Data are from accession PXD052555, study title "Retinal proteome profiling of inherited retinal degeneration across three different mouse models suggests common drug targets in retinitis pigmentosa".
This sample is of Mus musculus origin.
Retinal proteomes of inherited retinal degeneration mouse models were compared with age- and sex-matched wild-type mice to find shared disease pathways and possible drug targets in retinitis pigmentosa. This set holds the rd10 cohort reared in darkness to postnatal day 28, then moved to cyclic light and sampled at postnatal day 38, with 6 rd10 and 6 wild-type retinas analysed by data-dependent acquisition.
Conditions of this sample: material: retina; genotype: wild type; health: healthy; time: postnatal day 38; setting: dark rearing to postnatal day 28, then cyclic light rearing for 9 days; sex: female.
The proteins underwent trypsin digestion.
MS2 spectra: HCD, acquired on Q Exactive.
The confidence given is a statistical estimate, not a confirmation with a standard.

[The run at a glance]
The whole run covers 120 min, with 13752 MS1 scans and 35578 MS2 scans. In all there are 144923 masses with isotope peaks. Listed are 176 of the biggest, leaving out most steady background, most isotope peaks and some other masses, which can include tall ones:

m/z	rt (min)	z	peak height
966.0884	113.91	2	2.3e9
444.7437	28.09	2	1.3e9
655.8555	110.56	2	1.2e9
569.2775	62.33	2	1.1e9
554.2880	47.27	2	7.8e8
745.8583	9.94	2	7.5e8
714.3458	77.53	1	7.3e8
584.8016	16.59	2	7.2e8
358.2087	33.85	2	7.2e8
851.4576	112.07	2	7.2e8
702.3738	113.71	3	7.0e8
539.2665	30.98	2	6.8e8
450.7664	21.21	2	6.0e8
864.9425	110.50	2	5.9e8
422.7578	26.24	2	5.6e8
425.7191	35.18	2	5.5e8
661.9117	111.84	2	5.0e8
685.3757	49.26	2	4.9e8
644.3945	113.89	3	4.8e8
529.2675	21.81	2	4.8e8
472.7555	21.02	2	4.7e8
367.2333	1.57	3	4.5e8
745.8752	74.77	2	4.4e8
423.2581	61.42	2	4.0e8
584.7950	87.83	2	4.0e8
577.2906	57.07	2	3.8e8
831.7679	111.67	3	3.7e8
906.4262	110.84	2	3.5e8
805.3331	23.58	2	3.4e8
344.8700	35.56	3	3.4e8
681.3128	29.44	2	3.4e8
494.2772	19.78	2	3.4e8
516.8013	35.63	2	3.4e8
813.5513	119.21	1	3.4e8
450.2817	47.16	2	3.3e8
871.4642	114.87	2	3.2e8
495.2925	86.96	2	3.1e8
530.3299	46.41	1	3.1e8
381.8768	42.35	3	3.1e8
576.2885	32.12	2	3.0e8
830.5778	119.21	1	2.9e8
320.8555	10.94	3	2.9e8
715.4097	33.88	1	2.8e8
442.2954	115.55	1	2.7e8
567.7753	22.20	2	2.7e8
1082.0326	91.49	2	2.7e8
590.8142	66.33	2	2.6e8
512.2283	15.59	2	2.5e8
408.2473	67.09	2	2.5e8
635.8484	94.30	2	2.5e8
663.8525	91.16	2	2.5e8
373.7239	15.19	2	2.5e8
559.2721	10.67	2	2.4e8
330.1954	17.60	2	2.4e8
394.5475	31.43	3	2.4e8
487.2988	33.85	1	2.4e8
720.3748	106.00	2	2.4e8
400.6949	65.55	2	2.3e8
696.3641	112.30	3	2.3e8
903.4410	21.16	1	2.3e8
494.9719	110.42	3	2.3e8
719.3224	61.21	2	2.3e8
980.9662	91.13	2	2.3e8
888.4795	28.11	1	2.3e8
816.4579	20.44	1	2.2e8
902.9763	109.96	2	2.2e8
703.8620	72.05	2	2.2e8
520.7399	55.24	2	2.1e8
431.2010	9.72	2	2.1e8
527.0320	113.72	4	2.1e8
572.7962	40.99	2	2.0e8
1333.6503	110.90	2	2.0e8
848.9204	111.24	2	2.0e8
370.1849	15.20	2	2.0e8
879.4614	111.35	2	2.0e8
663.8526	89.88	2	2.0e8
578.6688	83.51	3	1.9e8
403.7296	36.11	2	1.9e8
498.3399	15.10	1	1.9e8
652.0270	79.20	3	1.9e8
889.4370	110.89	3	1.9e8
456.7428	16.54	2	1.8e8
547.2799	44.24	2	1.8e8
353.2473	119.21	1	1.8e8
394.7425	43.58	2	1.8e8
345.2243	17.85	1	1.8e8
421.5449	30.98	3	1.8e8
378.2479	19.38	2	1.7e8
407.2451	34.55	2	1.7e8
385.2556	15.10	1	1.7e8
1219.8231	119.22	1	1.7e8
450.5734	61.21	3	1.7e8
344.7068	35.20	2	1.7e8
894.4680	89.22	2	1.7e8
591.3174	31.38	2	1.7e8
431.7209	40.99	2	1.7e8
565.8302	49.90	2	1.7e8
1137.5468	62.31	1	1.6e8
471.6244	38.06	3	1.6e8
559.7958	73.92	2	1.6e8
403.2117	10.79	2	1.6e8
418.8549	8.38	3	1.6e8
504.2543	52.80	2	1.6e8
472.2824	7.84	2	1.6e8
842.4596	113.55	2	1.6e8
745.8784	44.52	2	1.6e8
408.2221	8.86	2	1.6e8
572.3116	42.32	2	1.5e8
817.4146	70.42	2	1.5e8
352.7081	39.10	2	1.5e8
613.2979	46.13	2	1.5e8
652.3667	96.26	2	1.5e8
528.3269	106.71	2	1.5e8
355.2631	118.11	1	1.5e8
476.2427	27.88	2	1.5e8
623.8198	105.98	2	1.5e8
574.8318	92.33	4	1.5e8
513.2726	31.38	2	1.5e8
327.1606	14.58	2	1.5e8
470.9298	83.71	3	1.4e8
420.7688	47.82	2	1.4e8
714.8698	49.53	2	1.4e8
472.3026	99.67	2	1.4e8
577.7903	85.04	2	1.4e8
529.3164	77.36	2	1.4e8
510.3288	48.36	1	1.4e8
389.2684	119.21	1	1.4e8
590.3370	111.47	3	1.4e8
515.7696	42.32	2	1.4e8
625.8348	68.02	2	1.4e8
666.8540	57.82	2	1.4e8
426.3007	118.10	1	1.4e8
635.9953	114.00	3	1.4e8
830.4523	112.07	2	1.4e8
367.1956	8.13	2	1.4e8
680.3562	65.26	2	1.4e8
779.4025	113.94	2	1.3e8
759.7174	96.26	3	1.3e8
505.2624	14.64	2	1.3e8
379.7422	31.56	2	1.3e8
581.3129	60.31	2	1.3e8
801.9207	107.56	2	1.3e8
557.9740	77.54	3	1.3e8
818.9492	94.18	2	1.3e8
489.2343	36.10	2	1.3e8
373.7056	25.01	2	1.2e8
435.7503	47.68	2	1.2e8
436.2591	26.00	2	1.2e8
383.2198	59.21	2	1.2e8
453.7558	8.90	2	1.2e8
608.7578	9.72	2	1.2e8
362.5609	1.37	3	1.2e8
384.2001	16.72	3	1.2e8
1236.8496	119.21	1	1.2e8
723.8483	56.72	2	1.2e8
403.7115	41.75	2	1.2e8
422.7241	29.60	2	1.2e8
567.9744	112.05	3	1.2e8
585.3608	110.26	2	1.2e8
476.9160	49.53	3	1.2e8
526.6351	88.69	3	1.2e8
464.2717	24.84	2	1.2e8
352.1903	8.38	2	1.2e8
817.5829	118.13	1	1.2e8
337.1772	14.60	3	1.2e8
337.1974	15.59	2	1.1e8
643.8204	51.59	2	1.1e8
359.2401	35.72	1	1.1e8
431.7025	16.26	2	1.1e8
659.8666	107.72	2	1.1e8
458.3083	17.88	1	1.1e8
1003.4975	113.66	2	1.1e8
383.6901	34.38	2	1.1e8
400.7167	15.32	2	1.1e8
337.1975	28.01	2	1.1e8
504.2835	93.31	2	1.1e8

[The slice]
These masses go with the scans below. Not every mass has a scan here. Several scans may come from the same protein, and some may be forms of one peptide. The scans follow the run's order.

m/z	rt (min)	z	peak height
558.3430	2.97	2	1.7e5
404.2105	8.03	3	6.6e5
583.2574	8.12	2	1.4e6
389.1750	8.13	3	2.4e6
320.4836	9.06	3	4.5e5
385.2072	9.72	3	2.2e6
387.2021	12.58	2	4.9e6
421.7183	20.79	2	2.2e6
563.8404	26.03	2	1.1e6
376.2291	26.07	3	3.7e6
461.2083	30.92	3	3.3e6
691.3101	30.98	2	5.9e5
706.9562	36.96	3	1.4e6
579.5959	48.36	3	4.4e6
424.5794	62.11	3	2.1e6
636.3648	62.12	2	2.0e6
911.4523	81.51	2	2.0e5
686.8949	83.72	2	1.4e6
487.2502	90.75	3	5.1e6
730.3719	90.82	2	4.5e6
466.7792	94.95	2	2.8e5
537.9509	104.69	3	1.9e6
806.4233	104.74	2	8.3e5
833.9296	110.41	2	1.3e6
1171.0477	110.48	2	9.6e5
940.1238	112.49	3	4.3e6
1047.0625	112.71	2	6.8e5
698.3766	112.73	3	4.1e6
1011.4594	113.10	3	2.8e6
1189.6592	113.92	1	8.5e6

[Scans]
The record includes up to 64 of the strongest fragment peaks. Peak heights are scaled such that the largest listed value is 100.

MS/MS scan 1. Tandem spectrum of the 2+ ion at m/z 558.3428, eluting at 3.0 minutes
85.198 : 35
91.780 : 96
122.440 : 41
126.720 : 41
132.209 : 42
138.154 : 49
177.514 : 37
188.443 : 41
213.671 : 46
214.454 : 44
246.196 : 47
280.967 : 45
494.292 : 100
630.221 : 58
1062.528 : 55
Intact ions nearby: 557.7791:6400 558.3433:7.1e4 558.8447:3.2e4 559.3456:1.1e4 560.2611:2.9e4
Matched peaks: 494.292 is y4+
Sequence: VPKSPIIFSK, uncertain
Protein: Oxaloacetate tautomerase Fahd2a, mitochondrial (Fahd2a, Q3TC72), if the peptide is right

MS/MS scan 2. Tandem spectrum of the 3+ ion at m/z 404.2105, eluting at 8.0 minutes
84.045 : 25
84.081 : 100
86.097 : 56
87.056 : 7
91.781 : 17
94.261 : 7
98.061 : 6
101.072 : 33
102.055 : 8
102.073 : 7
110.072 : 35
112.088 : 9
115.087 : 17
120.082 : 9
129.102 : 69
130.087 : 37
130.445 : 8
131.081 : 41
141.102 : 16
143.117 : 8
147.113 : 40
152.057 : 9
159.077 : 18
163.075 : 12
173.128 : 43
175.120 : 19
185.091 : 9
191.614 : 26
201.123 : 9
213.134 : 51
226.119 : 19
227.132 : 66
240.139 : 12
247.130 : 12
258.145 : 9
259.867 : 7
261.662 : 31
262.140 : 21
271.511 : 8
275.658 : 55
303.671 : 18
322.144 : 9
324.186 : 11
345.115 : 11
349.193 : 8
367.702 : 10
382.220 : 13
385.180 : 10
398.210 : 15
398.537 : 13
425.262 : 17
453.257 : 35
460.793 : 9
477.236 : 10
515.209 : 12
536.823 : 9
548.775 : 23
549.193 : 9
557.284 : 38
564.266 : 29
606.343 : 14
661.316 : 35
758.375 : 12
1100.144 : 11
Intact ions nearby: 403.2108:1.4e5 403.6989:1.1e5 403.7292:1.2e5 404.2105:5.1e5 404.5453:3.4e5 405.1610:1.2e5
Matched peaks: 84.081 is K-NH3 immonium, 129.102 is y1-H2O+, 227.132 is b4++, 275.658 is b5++, 147.113 is y1+, 557.284 is y10++, 130.087 is y1-NH3+, 453.257 is b4+, 661.316 is y6+, 101.072 is Q immonium, 564.266 is y5+, 191.614 is b3++, 84.045 is Q-NH3 immonium, 548.775 is y10-NH3++, 262.140 is y2+, 226.119 is b2+, 425.262 is a4+, 398.210 is prec-H2O+++, 382.220 is b3+, 398.537 is prec-NH3+++, 758.375 is y7+, 515.209 is int. PSSQD, 324.186 is b6++, 367.702 is b7++, 477.236 is y4+, 112.088 is R-NH3 immonium, 102.073 is Q immonium isotope
Sequence: PQRAPPSSQDK, secure
Protein: Polyadenylate-binding protein-interacting protein 1 (Paip1, F6Y616)

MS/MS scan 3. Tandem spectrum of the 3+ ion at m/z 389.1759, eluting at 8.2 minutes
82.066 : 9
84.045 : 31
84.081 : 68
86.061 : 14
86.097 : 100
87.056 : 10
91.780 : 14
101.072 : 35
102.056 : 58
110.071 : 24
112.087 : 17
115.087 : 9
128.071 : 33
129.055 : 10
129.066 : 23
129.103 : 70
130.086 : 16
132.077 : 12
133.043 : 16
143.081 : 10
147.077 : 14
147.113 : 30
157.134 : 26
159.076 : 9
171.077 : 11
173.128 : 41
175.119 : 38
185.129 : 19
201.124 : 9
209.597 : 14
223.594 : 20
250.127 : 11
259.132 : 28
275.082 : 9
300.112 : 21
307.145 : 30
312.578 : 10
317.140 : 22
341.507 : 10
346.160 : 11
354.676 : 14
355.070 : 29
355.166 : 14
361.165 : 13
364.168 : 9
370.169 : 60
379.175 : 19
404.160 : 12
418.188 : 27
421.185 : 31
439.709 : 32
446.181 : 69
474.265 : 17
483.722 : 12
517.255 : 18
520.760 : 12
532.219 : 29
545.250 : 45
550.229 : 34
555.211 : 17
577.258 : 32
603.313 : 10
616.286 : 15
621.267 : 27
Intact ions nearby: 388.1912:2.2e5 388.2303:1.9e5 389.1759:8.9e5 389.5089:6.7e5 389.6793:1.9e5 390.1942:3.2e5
Matched peaks: 129.103 is y1-H2O+, 446.181 is b3+, 84.081 is K-NH3 immonium, 102.056 is E immonium, 545.250 is b4+, 550.229 is y4+, 421.185 is y3+, 84.045 is E-H2O immonium, 307.145 is y2+, 147.113 is y1+, 532.219 is y4-H2O+, 621.267 is y5+, 418.188 is a3+, 317.140 is b2+, 300.112 is b2-NH3+, 223.594 is b3++, 517.255 is a4+, 112.087 is R-NH3 immonium, 130.086 is y1-NH3+, 133.043 is a1+, 616.286 is b5+, 404.160 is y3-NH3+, 87.056 is N immonium, 364.168 is b6-H2O++, 159.076 is b2++
Sequence: C[+57.0215]REVAENC[+57.0215]K, secure
Protein: Isocitrate dehydrogenase [NAD] subunit alpha, mitochondrial (Idh3a, Q9D6R2)

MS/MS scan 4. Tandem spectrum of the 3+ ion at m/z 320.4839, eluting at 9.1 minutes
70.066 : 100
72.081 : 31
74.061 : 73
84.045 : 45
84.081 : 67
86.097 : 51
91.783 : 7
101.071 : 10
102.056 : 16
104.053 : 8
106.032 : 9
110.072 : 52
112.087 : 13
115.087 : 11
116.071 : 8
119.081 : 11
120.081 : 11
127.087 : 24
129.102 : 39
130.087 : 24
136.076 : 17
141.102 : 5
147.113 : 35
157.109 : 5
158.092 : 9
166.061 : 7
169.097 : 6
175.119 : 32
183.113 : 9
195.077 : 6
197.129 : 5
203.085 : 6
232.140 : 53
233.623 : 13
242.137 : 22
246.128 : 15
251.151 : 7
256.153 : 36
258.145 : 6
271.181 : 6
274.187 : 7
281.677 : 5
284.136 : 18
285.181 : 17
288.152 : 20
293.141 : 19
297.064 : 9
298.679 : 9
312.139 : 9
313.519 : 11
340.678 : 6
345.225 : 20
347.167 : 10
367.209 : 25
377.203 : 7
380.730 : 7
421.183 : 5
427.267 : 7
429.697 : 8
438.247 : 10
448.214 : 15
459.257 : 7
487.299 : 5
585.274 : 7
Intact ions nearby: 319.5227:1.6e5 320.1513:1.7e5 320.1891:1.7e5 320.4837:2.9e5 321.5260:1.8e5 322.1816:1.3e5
Matched peaks: 74.061 is a1+, 232.140 is y2+, 110.072 is H immonium, 86.097 is L/I immonium, 175.119 is y1+, 293.141 is y5++, 284.136 is y5-H2O++, 448.214 is y4+, 112.087 is R-NH3 immonium, 347.167 is y3+, 158.092 is y1-NH3+, 429.697 is y7++, 585.274 is y5+, 340.678 is y6-H2O++, 157.109 is y1-H2O+, 421.183 is y7-NH3++
Sequence: TC[+57.0215]IHTN[+0.9840]GR, secure
Protein: Cathepsin B (Ctsb, P10605)

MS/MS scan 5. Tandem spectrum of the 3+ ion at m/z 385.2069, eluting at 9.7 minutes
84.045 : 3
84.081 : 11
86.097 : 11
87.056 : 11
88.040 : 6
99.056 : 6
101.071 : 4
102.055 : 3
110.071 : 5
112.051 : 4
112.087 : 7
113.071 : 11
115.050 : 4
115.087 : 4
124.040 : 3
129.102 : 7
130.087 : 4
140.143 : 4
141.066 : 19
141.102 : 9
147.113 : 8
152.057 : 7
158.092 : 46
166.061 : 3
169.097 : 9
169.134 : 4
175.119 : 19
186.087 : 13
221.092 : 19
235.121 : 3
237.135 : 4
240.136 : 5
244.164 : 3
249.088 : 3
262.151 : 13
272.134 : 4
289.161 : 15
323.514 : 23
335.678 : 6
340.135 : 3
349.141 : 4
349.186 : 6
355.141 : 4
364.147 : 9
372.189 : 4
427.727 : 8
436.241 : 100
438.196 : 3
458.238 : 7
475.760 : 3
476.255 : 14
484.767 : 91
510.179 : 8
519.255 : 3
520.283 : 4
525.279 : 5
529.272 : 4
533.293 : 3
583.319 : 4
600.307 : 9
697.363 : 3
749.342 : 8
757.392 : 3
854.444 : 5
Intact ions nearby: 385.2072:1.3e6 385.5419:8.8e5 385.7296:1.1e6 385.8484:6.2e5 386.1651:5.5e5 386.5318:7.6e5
Matched peaks: 436.241 is y7++, 484.767 is y8++, 158.092 is a2+, 323.514 is y8+++, 175.119 is y1+, 289.161 is y2+, 476.255 is y8-NH3++, 186.087 is b2+, 87.056 is a1+, 169.097 is int. AP, 141.102 is int. AP-CO, 427.727 is y7-NH3++, 112.087 is R-NH3 immonium, 854.444 is y7-NH3+, 520.283 is y9++, 272.134 is y2-NH3+, 583.319 is int. PVRTE, 84.045 is E-H2O immonium, 519.255 is y4+, 697.363 is int. PVRTEN, 475.760 is y8-H2O++, 102.055 is E immonium, 757.392 is y6-NH3+
Sequence: NAPPVRTENR, secure
Protein: Serine/arginine-rich splicing factor 5 (Srsf5, O35326)

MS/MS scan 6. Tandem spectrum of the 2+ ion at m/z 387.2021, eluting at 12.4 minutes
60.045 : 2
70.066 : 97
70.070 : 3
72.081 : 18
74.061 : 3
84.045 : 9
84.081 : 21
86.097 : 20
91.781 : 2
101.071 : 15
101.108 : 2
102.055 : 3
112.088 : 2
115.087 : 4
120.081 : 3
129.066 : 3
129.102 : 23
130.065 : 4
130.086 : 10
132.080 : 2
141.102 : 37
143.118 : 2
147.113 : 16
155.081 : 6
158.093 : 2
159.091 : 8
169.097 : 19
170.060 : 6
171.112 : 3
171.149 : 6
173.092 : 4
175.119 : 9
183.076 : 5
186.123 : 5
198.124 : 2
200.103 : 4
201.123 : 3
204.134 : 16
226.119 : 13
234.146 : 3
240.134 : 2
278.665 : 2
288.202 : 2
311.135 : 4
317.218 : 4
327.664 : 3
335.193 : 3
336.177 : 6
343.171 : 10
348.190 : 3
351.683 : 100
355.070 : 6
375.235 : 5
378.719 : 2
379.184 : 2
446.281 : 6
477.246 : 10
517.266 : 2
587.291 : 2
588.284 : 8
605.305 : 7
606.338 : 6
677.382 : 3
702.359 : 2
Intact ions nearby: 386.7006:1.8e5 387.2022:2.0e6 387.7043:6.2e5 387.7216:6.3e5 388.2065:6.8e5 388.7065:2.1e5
Matched peaks: 351.683 is y6++, 70.066 is P immonium, 141.102 is a2+, 129.102 is y1-H2O+, 84.081 is K-NH3 immonium, 86.097 is L/I immonium, 169.097 is b2+, 204.134 is y2+, 147.113 is y1+, 101.071 is Q immonium, 226.119 is int. PQ, 343.171 is y6-NH3++, 130.086 is y1-NH3+, 477.246 is y4+, 84.045 is Q-NH3 immonium, 588.284 is y5-NH3+, 605.305 is y5+, 186.123 is y2-H2O+, 317.218 is y3+, 171.112 is int. LG, 143.118 is int. LG-CO, 101.108 is K immonium, 702.359 is y6+, 198.124 is int. PQ-CO
Sequence: APQC[+57.0215]LGK, secure
Protein: Heterogeneous nuclear ribonucleoprotein U (Hnrnpu, Q8VEK3)

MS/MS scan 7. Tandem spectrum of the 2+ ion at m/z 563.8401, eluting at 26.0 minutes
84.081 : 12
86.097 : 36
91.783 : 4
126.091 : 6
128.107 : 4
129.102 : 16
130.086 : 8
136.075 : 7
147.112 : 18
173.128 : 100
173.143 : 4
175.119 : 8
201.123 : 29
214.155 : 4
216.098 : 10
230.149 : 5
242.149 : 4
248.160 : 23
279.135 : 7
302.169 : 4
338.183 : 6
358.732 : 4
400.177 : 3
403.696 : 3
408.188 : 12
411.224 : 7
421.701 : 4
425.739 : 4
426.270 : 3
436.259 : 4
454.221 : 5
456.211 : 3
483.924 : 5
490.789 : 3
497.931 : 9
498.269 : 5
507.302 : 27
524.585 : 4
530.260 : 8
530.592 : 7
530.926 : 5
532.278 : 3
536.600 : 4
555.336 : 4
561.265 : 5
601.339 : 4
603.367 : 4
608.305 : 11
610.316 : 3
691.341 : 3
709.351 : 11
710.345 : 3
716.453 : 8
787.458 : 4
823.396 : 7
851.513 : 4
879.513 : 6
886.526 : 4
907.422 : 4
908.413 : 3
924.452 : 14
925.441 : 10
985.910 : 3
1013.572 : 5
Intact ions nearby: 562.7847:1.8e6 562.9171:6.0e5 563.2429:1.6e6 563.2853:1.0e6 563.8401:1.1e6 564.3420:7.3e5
Matched peaks: 86.097 is L/I immonium, 507.302 is y8++, 248.160 is y2+, 147.112 is y1+, 129.102 is y1-H2O+, 84.081 is K-NH3 immonium, 716.453 is b6+, 130.086 is y1-NH3+, 136.075 is Y immonium, 411.224 is y3+, 879.513 is b7+, 230.149 is y2-H2O+, 1013.572 is y8+, 358.732 is b6++, 555.336 is prec-NH3++, 603.367 is b5+, 490.789 is b8++
Sequence: IPVRHLYTK, secure
Protein: Heterogeneous nuclear ribonucleoprotein U (Hnrnpu, Q8VEK3)
Probable second peptide in the scan: SITNTTVC[+57.0215]TK (2+, m/z 562.78): 201.123 is b2+, 302.169 is b3+, 408.188 is y3+, 608.305 is y5+, 709.351 is y6+, 823.396 is y7+

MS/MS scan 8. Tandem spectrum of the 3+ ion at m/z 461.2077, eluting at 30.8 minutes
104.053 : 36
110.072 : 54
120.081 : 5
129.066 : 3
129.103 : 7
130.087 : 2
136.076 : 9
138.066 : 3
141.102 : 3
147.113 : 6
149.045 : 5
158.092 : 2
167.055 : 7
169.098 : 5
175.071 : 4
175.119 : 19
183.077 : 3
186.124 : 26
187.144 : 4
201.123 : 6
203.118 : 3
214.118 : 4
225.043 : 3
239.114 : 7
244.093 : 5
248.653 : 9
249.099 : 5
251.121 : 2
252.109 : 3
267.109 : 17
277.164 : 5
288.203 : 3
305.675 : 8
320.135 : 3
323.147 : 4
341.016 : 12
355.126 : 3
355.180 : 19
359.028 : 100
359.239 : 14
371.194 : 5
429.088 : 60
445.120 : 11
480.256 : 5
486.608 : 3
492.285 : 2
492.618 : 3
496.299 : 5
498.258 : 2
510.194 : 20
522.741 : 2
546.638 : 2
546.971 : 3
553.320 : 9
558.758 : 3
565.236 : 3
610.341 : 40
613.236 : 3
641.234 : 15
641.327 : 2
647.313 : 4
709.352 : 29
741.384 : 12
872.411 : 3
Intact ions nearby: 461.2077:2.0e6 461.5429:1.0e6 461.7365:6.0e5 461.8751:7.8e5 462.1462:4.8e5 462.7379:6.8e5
Matched peaks: 110.072 is H immonium, 610.341 is y6+, 104.053 is M immonium, 510.194 is b5+, 175.119 is y1+, 267.109 is b2+, 641.234 is b6+, 359.239 is y3+, 741.384 is y7+, 248.653 is y4++, 553.320 is y5+, 305.675 is y6++, 239.114 is a2+, 277.164 is y5++, 496.299 is y4+, 244.093 is int. AGD, 371.194 is y7++, 249.099 is b2-H2O+, 323.147 is int. GGHA, 613.236 is a6+, 288.203 is y2+, 129.066 is int. AG, 252.109 is int. GGH, 320.135 is b3-H2O+, 522.741 is y10++, 158.092 is y1-NH3+
Sequence: HEAGDMMGGHAIR, secure
Protein: Cathepsin B (Ctsb, P10605)

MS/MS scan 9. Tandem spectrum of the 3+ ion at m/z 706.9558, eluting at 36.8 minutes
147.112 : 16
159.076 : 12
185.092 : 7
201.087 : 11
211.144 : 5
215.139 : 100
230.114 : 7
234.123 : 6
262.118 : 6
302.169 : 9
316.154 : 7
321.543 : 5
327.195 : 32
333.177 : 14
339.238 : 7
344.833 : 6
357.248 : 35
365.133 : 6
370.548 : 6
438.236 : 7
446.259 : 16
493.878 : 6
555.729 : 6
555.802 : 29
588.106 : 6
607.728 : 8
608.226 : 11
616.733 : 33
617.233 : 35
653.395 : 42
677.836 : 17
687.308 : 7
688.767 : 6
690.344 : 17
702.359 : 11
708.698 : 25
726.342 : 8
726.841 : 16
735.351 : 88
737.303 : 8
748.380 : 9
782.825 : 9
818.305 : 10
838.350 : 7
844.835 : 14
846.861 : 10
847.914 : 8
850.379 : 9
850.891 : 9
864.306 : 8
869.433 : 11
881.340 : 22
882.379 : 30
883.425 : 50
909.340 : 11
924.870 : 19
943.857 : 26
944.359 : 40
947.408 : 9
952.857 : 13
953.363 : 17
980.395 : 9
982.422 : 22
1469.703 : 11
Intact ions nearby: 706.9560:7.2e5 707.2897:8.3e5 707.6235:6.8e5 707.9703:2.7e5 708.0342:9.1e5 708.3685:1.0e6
Matched peaks: 215.139 is y2+, 944.359 is b18-NH3++, 617.233 is b12++ isotope, 616.733 is b12++, 943.857 is b18-H2O++, 881.340 is y16++, 924.870 is y17++, 953.363 is b18++ isotope, 844.835 is b16++, 952.857 is b18++, 608.226 is b12-NH3++, 909.340 is b17++, 980.395 is y18-NH3++, 302.169 is y3+, 607.728 is b12-H2O++
Sequence: AAQSPQQHSSGDPTEEESPV with a calcium ion in place of two protons (+37.947 Da); the site is not settled, uncertain
Protein: Monocarboxylate transporter 1 (Slc16a1, P53986), if the peptide is right

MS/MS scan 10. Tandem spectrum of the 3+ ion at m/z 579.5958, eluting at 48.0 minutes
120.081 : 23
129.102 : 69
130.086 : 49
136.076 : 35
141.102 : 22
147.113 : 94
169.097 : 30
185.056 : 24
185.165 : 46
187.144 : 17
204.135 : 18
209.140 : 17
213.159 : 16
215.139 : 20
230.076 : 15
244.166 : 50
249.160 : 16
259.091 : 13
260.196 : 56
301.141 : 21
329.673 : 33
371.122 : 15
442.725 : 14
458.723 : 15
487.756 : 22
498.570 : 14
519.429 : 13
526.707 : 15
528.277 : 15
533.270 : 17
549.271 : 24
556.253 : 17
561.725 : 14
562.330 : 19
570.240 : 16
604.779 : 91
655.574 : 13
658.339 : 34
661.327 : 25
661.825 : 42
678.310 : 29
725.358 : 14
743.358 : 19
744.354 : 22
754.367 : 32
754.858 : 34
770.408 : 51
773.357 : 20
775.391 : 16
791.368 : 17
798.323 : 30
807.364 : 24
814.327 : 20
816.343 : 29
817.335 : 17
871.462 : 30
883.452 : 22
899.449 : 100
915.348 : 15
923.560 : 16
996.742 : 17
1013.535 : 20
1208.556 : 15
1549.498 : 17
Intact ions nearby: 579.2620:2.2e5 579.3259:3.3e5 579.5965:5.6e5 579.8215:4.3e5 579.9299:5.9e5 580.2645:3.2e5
Matched peaks: 147.113 is y1+, 604.779 is y10++, 129.102 is y1-H2O+, 130.086 is y1-NH3+, 754.367 is y13++, 661.327 is y11++, 120.081 is F immonium, 556.253 is y9++, 230.076 is b2+, 1208.556 is y10+
Sequence: DNGELPNDERFSTDK, probable
Protein: Neuronal cell adhesion molecule (Nrcam, Q810U4)

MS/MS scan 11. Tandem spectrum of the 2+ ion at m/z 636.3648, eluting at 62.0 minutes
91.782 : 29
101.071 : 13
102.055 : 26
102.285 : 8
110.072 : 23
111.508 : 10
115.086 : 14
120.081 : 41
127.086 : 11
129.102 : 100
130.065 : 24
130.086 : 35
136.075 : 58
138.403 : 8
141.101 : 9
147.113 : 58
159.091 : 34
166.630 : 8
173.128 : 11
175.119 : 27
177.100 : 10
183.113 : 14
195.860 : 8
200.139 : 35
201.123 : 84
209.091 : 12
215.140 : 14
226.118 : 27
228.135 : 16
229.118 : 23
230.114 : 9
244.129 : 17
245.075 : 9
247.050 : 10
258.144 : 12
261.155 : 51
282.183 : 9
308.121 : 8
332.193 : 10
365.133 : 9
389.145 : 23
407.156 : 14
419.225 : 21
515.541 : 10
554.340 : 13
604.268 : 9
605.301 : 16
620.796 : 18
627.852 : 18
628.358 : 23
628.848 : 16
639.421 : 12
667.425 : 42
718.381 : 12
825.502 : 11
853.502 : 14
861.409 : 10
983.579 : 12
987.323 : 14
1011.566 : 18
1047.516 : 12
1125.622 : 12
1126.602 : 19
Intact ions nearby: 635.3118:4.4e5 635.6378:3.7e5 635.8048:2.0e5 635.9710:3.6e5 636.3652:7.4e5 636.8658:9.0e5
Matched peaks: 129.102 is y1-H2O+, 147.113 is y1+, 261.155 is y2+, 667.425 is b6+, 130.086 is y1-NH3+, 159.091 is W immonium, 628.358 is prec-NH3++ isotope, 419.225 is y4+, 627.852 is prec-NH3++, 1011.566 is b9+, 244.129 is y2-NH3+, 605.301 is y5+, 853.502 is b7+, 101.071 is Q immonium, 554.340 is b5+, 1125.622 is b10+, 718.381 is y6+, 983.579 is a9+, 332.193 is y3+
Sequence: RGQVLLWSANK, secure
Protein: Rod cGMP-specific 3',5'-cyclic phosphodiesterase subunit beta (Pde6b, P23440)

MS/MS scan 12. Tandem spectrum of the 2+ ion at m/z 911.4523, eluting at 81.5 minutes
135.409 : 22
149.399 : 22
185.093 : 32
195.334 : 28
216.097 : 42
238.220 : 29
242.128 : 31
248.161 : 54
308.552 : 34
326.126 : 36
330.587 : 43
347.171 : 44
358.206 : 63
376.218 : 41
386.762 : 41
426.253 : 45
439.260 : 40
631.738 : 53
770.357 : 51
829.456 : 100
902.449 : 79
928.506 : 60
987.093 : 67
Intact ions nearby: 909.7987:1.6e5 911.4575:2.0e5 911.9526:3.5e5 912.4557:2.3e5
Matched peaks: 829.456 is y7+, 902.449 is prec-H2O++, 358.206 is y3-H2O+, 248.161 is y2+, 347.171 is b3+, 376.218 is y3+
Sequence: QFASQANM[+15.9949]VGPWIQTK, probable
Protein: Alpha-actinin-4 (Actn4, P57780)

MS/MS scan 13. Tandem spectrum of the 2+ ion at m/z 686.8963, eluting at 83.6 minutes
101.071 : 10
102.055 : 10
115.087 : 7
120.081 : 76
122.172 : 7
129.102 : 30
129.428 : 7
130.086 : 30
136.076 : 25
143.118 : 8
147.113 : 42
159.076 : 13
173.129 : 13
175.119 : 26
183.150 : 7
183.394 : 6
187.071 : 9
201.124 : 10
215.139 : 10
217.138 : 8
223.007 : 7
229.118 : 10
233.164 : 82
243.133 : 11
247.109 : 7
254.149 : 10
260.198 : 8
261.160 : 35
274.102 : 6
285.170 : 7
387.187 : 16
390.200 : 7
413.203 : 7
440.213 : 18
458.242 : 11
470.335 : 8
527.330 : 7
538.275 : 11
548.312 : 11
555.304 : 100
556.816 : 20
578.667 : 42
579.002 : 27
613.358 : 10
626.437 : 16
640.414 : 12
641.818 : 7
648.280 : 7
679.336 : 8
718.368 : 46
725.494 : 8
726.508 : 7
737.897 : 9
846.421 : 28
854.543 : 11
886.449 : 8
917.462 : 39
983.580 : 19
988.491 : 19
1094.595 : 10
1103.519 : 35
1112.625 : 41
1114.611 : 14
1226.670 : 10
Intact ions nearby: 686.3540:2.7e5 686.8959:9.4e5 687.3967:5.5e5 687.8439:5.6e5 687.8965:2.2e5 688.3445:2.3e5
Matched peaks: 233.164 is a2+, 120.081 is F immonium, 147.113 is y1+, 1112.625 is y9+, 261.160 is b2+, 130.086 is y1-NH3+, 129.102 is y1-H2O+, 556.816 is y9++, 983.580 is y8+, 626.437 is y5+, 854.543 is y7+, 548.312 is y9-NH3++, 613.358 is y10++, 1094.595 is y9-H2O+, 1226.670 is b10+, 102.055 is E immonium, 260.198 is y2+, 725.494 is y6+, 470.335 is y4+, 390.200 is b3+, 648.280 is b5+
Sequence: FLEEEVRPLLK, secure
Protein: Adenylosuccinate lyase (Adsl, P54822)

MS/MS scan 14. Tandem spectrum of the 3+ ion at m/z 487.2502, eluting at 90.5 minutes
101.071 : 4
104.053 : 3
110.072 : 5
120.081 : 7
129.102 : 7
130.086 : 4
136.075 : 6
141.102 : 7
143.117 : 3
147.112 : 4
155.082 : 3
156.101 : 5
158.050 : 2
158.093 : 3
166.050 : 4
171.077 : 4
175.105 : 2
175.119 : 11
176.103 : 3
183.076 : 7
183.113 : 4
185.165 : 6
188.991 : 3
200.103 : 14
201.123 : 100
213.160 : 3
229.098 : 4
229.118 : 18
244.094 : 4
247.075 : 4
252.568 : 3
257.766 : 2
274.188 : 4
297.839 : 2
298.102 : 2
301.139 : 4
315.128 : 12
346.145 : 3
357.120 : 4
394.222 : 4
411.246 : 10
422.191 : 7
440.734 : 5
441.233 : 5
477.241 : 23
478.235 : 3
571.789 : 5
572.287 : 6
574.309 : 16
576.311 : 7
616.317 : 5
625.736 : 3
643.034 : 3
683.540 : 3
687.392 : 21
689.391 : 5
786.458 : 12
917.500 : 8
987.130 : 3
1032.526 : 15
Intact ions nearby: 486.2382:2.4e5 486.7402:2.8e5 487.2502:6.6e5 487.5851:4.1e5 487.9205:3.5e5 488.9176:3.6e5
Matched peaks: 201.123 is a2+, 687.392 is y5+, 229.118 is b2+, 574.309 is y4+, 1032.526 is y8+, 200.103 is int. AQ, 315.128 is int. AQD, 786.458 is y6+, 175.119 is y1+, 411.246 is y3+, 917.500 is y7+, 185.165 is int. VL-CO, 136.075 is Y immonium, 572.287 is y9-NH3++, 110.072 is H immonium, 616.317 is y10++, 571.789 is y9-H2O++, 274.188 is y2+, 244.094 is int. QD, 247.075 is int. DM, 394.222 is y3-NH3+, 101.071 is Q immonium, 158.093 is y1-NH3+, 104.053 is M immonium, 213.160 is int. VL, 346.145 is int. DMV
Sequence: DIAQDMVLYHVR, secure
Protein: Rod cGMP-specific 3',5'-cyclic phosphodiesterase subunit beta (Pde6b, P23440)

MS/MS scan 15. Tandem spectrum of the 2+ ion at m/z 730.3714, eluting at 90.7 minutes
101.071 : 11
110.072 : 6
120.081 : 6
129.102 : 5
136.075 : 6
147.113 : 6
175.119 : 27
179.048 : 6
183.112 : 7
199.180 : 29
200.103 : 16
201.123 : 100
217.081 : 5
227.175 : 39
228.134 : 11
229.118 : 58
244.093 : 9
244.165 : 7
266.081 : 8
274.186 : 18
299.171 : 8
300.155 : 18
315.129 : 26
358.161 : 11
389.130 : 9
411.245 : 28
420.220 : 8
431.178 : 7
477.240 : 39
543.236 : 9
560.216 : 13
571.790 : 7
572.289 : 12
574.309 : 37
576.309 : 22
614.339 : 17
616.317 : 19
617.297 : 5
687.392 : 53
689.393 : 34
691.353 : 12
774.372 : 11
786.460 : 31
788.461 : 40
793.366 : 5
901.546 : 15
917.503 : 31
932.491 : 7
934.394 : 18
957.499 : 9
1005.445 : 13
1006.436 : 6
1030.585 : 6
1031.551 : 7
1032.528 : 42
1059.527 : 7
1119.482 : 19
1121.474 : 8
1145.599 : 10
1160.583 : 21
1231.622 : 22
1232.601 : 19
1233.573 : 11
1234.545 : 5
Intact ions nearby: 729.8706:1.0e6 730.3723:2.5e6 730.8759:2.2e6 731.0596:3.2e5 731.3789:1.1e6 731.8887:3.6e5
Same neutral mass as scan 14, in a different charge state and at about the same time. Recurring here: that scan's y2+, y3+, y4+, y5+, y6+, y7+, y8+ and y10++.
Matched peaks: 201.123 is a2+, 229.118 is b2+, 687.392 is y5+, 1032.528 is y8+, 574.309 is y4+, 917.503 is y7+, 786.460 is y6+, 411.245 is y3+, 175.119 is y1+, 315.129 is int. AQD, 1231.622 is y10+, 1160.583 is y9+, 616.317 is y10++, 300.155 is b3+, 274.186 is y2+, 200.103 is int. AQ, 572.289 is y9-NH3++, 101.071 is Q immonium, 244.093 is int. QD, 543.236 is b5+, 571.790 is y9-H2O++, 110.072 is H immonium, 136.075 is Y immonium
Sequence: DIAQDMVLYHVR, secure
Protein: Rod cGMP-specific 3',5'-cyclic phosphodiesterase subunit beta (Pde6b, P23440)
Probable second peptide in the scan: SDIDEIVLVGGSTR (2+, m/z 730.88): 420.220 is y4+, 431.178 is b4+, 477.240 is y5+, 560.216 is b5+, 576.309 is y6+, 689.393 is y7+, 788.461 is y8+, 901.546 is y9+, 1030.585 is y10+

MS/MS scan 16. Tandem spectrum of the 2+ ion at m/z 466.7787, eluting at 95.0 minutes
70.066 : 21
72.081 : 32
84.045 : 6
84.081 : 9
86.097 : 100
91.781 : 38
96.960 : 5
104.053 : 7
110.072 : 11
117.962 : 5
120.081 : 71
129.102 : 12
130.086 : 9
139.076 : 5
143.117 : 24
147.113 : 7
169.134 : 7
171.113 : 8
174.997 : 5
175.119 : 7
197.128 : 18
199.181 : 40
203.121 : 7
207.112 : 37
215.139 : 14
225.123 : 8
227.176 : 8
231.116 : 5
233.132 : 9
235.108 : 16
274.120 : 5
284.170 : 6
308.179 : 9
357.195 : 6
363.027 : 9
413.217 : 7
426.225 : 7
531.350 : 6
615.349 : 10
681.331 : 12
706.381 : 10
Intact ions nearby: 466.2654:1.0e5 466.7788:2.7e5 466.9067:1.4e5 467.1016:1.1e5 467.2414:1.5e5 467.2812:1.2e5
Matched peaks: none made
Sequence: no peptide assigned

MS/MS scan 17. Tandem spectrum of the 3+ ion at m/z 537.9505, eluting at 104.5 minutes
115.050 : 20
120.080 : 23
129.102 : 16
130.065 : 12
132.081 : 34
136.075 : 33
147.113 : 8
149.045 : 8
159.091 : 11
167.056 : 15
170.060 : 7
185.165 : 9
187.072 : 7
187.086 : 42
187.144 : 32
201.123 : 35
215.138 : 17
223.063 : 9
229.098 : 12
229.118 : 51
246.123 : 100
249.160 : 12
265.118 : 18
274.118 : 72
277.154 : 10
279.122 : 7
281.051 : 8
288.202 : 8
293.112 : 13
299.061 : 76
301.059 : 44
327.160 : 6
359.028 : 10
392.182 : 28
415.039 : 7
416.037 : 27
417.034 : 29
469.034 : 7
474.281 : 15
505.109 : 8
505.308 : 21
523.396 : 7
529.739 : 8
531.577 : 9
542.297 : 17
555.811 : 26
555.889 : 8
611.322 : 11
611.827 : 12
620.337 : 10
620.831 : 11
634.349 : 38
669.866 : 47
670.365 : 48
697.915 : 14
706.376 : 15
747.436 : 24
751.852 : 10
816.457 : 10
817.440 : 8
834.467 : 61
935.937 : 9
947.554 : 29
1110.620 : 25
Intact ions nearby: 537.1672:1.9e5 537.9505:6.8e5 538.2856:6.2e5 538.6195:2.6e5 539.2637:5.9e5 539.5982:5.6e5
Matched peaks: 246.123 is a2+, 274.118 is b2+, 834.467 is y7+, 229.118 is int. VE, 670.365 is y11++ isotope, 669.866 is y11++, 634.349 is y5+, 201.123 is int. LS, 136.075 is Y immonium, 947.554 is y8+, 392.182 is int. VEY, 555.811 is y9++, 1110.620 is y9+, 747.436 is y6+, 505.308 is y4+, 265.118 is int. EY-CO, 129.102 is y1-H2O+, 474.281 is y8++, 293.112 is int. EY, 249.160 is int. YL-CO, 611.827 is y10-NH3++, 611.322 is y10-H2O++, 159.091 is W immonium, 620.337 is y10++, 816.457 is y7-H2O+, 277.154 is int. YL, 147.113 is y1+, 817.440 is y7-NH3+
Sequence: SWVEYLSLETTRK, secure
Protein: Rod cGMP-specific 3',5'-cyclic phosphodiesterase subunit beta (Pde6b, P23440)

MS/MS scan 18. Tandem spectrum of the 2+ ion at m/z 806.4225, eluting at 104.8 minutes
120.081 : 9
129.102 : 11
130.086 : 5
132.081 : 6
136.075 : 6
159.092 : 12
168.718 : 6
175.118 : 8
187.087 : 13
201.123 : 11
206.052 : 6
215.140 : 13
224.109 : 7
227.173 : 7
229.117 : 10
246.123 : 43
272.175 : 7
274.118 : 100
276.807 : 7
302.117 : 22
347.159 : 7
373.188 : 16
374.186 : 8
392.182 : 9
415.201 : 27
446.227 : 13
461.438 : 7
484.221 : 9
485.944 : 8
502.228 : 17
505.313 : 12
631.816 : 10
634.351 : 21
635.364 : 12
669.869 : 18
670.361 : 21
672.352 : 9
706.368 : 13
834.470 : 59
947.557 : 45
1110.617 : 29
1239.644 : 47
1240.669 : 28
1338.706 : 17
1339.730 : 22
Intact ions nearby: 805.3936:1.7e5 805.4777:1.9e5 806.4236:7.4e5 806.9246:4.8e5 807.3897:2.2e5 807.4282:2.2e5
The same neutral mass as scan 17, at another charge and at about the same time. Recurring here: that scan's b2+, y4+, y5+, y7+, y8+, y9+ and y11++.
Matched peaks: 274.118 is b2+, 834.470 is y7+, 1239.644 is y10+, 947.557 is y8+, 246.123 is a2+, 1110.617 is y9+, 415.201 is int. WVE, 634.351 is y5+, 669.869 is y11++, 502.228 is b4+, 1338.706 is y11+, 373.188 is b3+, 505.313 is y4+, 159.092 is W immonium, 129.102 is y1-H2O+, 201.123 is int. LS, 229.117 is int. VE, 392.182 is int. VEY, 484.221 is b4-H2O+, 136.075 is Y immonium, 130.086 is y1-NH3+
Sequence: SWVEYLSLETTRK, secure
Protein: Rod cGMP-specific 3',5'-cyclic phosphodiesterase subunit beta (Pde6b, P23440)

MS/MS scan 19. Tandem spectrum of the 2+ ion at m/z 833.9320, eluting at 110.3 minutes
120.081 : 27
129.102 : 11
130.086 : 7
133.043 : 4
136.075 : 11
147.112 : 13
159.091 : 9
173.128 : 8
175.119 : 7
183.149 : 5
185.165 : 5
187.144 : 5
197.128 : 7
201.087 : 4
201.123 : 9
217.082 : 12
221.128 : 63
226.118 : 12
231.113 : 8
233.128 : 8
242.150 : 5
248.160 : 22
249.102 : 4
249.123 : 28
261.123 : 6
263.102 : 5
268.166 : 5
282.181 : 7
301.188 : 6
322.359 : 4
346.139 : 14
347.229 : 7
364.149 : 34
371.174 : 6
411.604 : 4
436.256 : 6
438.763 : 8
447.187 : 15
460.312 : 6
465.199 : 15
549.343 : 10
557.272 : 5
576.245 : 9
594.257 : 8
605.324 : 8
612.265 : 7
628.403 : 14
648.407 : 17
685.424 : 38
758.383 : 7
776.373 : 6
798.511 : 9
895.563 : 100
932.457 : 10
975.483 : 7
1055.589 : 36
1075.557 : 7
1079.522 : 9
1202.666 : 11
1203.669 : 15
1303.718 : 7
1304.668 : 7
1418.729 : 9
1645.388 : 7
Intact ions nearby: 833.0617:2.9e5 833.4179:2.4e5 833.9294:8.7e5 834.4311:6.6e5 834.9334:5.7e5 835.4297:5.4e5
Matched peaks: 895.563 is y9+, 221.128 is a2+, 685.424 is y7+, 1055.589 is y10+, 364.149 is b3+, 249.123 is b2+, 120.081 is F immonium, 248.160 is y2+, 465.199 is b4+, 447.187 is b4-H2O+, 1203.669 is y11+ isotope, 628.403 is y6+, 346.139 is b3-H2O+, 147.112 is y1+, 226.118 is int. GPA, 217.082 is int. DT, 129.102 is y1-H2O+, 1202.666 is y11+, 549.343 is int. PLGPAL, 1418.729 is y13+, 798.511 is y8+, 201.123 is int. VT, 173.128 is int. VT-CO, 594.257 is b5-H2O+, 231.113 is b2-H2O+, 130.086 is y1-NH3+, 1303.718 is y12+, 347.229 is y3+, 282.181 is int. PAL, 612.265 is b5+, 436.256 is int. PLGPA, 371.174 is int. C[+57.0215]PL, 460.312 is y4+, 263.102 is int. FD, 268.166 is int. PLG, 133.043 is C(cam) immonium
Sequence: TFDTFC[+57.0215]PLGPALVTK, secure
Protein: Oxaloacetate tautomerase Fahd2a, mitochondrial (Fahd2a, Q3TC72)

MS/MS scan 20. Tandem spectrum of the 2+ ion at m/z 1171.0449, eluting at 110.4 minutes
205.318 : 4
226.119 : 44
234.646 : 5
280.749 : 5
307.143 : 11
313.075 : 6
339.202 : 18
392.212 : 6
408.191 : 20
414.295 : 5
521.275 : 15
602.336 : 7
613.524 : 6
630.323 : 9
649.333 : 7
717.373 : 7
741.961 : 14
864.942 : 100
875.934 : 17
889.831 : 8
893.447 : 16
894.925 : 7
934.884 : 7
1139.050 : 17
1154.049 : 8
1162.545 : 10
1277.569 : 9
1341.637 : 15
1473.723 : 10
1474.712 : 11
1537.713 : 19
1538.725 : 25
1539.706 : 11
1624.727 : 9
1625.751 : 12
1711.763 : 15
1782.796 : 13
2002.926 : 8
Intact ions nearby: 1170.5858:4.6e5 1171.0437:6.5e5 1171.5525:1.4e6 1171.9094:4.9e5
Matched peaks: 226.119 is b2+, 1538.725 is y13+ isotope, 408.191 is y3+, 1537.713 is y13+, 339.202 is b3+, 1139.050 is prec-CH4SO++, 893.447 is y7+, 521.275 is y4+, 1711.763 is y15+, 307.143 is y2+, 1162.545 is prec-NH3++, 630.323 is b6+, 1624.727 is y14+, 649.333 is y5+
Sequence: PQISGFSSPVM[+15.9949]EGDLMQLTC[+57.0215]K, favoured; or PQISGFSSP[+15.9949]VMEGDLMQLTC[+57.0215]K, outside chance
Protein: Cell adhesion molecule 2 (Cadm2, Q8BLQ9)

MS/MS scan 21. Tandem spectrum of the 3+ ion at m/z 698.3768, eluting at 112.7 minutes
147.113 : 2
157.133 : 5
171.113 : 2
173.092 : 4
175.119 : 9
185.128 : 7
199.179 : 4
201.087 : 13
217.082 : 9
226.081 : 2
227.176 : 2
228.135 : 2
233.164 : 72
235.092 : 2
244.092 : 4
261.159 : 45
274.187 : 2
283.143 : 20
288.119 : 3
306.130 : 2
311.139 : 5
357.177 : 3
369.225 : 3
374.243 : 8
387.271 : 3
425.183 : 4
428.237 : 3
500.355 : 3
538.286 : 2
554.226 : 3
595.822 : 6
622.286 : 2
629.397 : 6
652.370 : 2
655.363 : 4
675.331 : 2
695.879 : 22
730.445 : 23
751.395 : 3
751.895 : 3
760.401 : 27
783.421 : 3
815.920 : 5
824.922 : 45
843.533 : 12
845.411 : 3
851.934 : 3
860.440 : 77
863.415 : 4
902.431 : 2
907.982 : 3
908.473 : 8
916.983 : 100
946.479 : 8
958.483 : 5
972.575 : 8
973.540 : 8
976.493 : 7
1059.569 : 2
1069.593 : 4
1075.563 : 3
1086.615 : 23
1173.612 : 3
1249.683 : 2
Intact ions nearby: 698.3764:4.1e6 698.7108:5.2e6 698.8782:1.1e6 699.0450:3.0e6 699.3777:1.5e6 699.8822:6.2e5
Matched peaks: 916.983 is y15++, 860.440 is y14++, 233.164 is a2+, 261.159 is b2+, 824.922 is y13++, 760.401 is y12++, 695.879 is y11++, 201.087 is int. AE, 175.119 is y1+, 217.082 is int. ES, 946.479 is y7-NH3+, 908.473 is y15-NH3++, 374.243 is b3+, 185.128 is int. LA, 595.822 is y9++, 157.133 is int. LA-CO, 815.920 is y13-H2O++, 199.179 is int. LL-CO, 173.092 is int. AE-CO, 655.363 is y5-NH3+, 751.895 is y12-NH3++, 751.395 is y12-H2O++, 851.934 is y14-NH3++, 1173.612 is y9-NH3+, 428.237 is y3-NH3+, 783.421 is y6-NH3+, 907.982 is y15-H2O++, 228.135 is int. LN, 652.370 is y10++, 1059.569 is y8-NH3+, 227.176 is int. LL
Sequence: FLLAEESLNIYQNLNRR, secure
Protein: Rod cGMP-specific 3',5'-cyclic phosphodiesterase subunit beta (Pde6b, P23440)

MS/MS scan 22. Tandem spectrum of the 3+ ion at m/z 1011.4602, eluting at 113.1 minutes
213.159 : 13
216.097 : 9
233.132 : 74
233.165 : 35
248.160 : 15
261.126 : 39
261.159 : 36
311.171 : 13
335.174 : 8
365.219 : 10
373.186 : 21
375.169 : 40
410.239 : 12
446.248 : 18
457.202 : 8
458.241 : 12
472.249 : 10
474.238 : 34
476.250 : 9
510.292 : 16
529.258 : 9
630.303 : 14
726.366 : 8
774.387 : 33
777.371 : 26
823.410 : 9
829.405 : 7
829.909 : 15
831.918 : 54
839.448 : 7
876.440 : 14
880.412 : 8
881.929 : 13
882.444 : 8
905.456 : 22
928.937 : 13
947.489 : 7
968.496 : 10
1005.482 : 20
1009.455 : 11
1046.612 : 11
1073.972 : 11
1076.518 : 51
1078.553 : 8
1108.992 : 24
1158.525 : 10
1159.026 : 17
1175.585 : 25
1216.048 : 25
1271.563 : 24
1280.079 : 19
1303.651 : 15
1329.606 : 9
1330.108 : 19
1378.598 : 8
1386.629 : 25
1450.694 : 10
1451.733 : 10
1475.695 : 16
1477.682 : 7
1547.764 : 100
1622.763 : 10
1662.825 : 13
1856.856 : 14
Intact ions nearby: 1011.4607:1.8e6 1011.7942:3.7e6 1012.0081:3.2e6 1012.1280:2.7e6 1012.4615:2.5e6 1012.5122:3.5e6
Matched peaks: 233.132 is a2+, 375.169 is b3+, 261.126 is b2+, 474.238 is b4+, 1216.048 is y21++, 1386.629 is y24++, 1271.563 is y22-NH3++, 1108.992 is y19++, 1280.079 is y22++, 1330.108 is y23++ isotope, 1159.026 is y20++ isotope, 510.292 is y4+, 1475.695 is y13+, 248.160 is y2+, 1856.856 is y16+, 311.171 is b3-CH4SO+, 928.937 is y16++, 410.239 is b4-CH4SO+, 1158.525 is y20++, 968.496 is y8+, 1622.763 is y14+, 1329.606 is y23++, 880.412 is y15++, 726.366 is y6+, 457.202 is int. NVQD, 839.448 is y7+
Sequence: M[+15.9949]INVQDVAEC[+57.0215]PHFSSFADELTDYVTK, secure
Protein: Rod cGMP-specific 3',5'-cyclic phosphodiesterase subunit beta (Pde6b, P23440)
Probable second peptide in the scan: FLSQPFQVAEVFTGHMGK (2+, m/z 1012.01): 261.159 is b2+, 335.174 is y3+, 476.250 is b4+, 529.258 is y5+, 630.303 is y6+, 777.371 is y7+, 876.440 is y8+, 1005.482 is y9+, 1076.518 is y10+, 1175.585 is y11+, 1303.651 is y12+, 1547.764 is y14+

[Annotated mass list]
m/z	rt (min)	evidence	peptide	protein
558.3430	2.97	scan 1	VPKSPIIFSK (only a guess)	Fahd2a, if the peptide is right
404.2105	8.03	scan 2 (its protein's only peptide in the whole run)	PQRAPPSSQDK	Paip1 (rests on one peptide)
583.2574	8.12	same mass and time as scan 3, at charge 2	C[+57.0215]REVAENC[+57.0215]K	Idh3a
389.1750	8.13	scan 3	C[+57.0215]REVAENC[+57.0215]K	Idh3a
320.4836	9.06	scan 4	TC[+57.0215]IHTN[+0.9840]GR	Ctsb
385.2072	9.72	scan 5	NAPPVRTENR	Srsf5
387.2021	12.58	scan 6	APQC[+57.0215]LGK	Hnrnpu
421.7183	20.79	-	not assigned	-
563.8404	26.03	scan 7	IPVRHLYTK	Hnrnpu
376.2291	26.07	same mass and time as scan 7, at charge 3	IPVRHLYTK	Hnrnpu
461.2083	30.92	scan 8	HEAGDMMGGHAIR	Ctsb
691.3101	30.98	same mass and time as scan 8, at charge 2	HEAGDMMGGHAIR	Ctsb
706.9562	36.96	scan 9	AAQSPQQHSSGDPTEEESPV plus a calcium ion in place of two protons (+37.947 Da), site not determined (only a guess)	Slc16a1, if the peptide is right
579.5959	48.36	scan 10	DNGELPNDERFSTDK	Nrcam
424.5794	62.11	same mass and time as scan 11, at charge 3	RGQVLLWSANK	Pde6b
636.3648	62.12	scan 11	RGQVLLWSANK	Pde6b
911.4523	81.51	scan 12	QFASQANM[+15.9949]VGPWIQTK	Actn4
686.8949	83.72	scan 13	FLEEEVRPLLK	Adsl
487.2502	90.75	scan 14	DIAQDMVLYHVR	Pde6b
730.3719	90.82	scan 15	DIAQDMVLYHVR	Pde6b
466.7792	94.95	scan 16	not assigned	-
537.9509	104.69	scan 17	SWVEYLSLETTRK	Pde6b
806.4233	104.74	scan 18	SWVEYLSLETTRK	Pde6b
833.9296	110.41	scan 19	TFDTFC[+57.0215]PLGPALVTK	Fahd2a
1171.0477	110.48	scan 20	PQISGFSSPVM[+15.9949]EGDLMQLTC[+57.0215]K (site uncertain)	Cadm2
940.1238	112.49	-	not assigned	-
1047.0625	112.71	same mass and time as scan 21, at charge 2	FLLAEESLNIYQNLNRR	Pde6b
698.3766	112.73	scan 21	FLLAEESLNIYQNLNRR	Pde6b
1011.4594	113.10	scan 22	M[+15.9949]INVQDVAEC[+57.0215]PHFSSFADELTDYVTK	Pde6b
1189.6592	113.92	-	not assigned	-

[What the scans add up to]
- Scans 4 and 8: 2 peptides of Cathepsin B (Ctsb, P10605). These scans cover residues 121-128 and 269-281 of its 339 residues.
- Scans 6 and 7: 2 peptides of Heterogeneous nuclear ribonucleoprotein U (Hnrnpu, Q8VEK3). These scans cover residues 320-328 and 535-541 of its 800 residues.
- Scans 11, 14, 15, 17, 18, 21 and 22: 5 peptides of Rod cGMP-specific 3',5'-cyclic phosphodiesterase subunit beta (Pde6b, P23440). These scans cover residues 148-173, 235-245, 446-457, 635-651 and 694-706 of its 856 residues.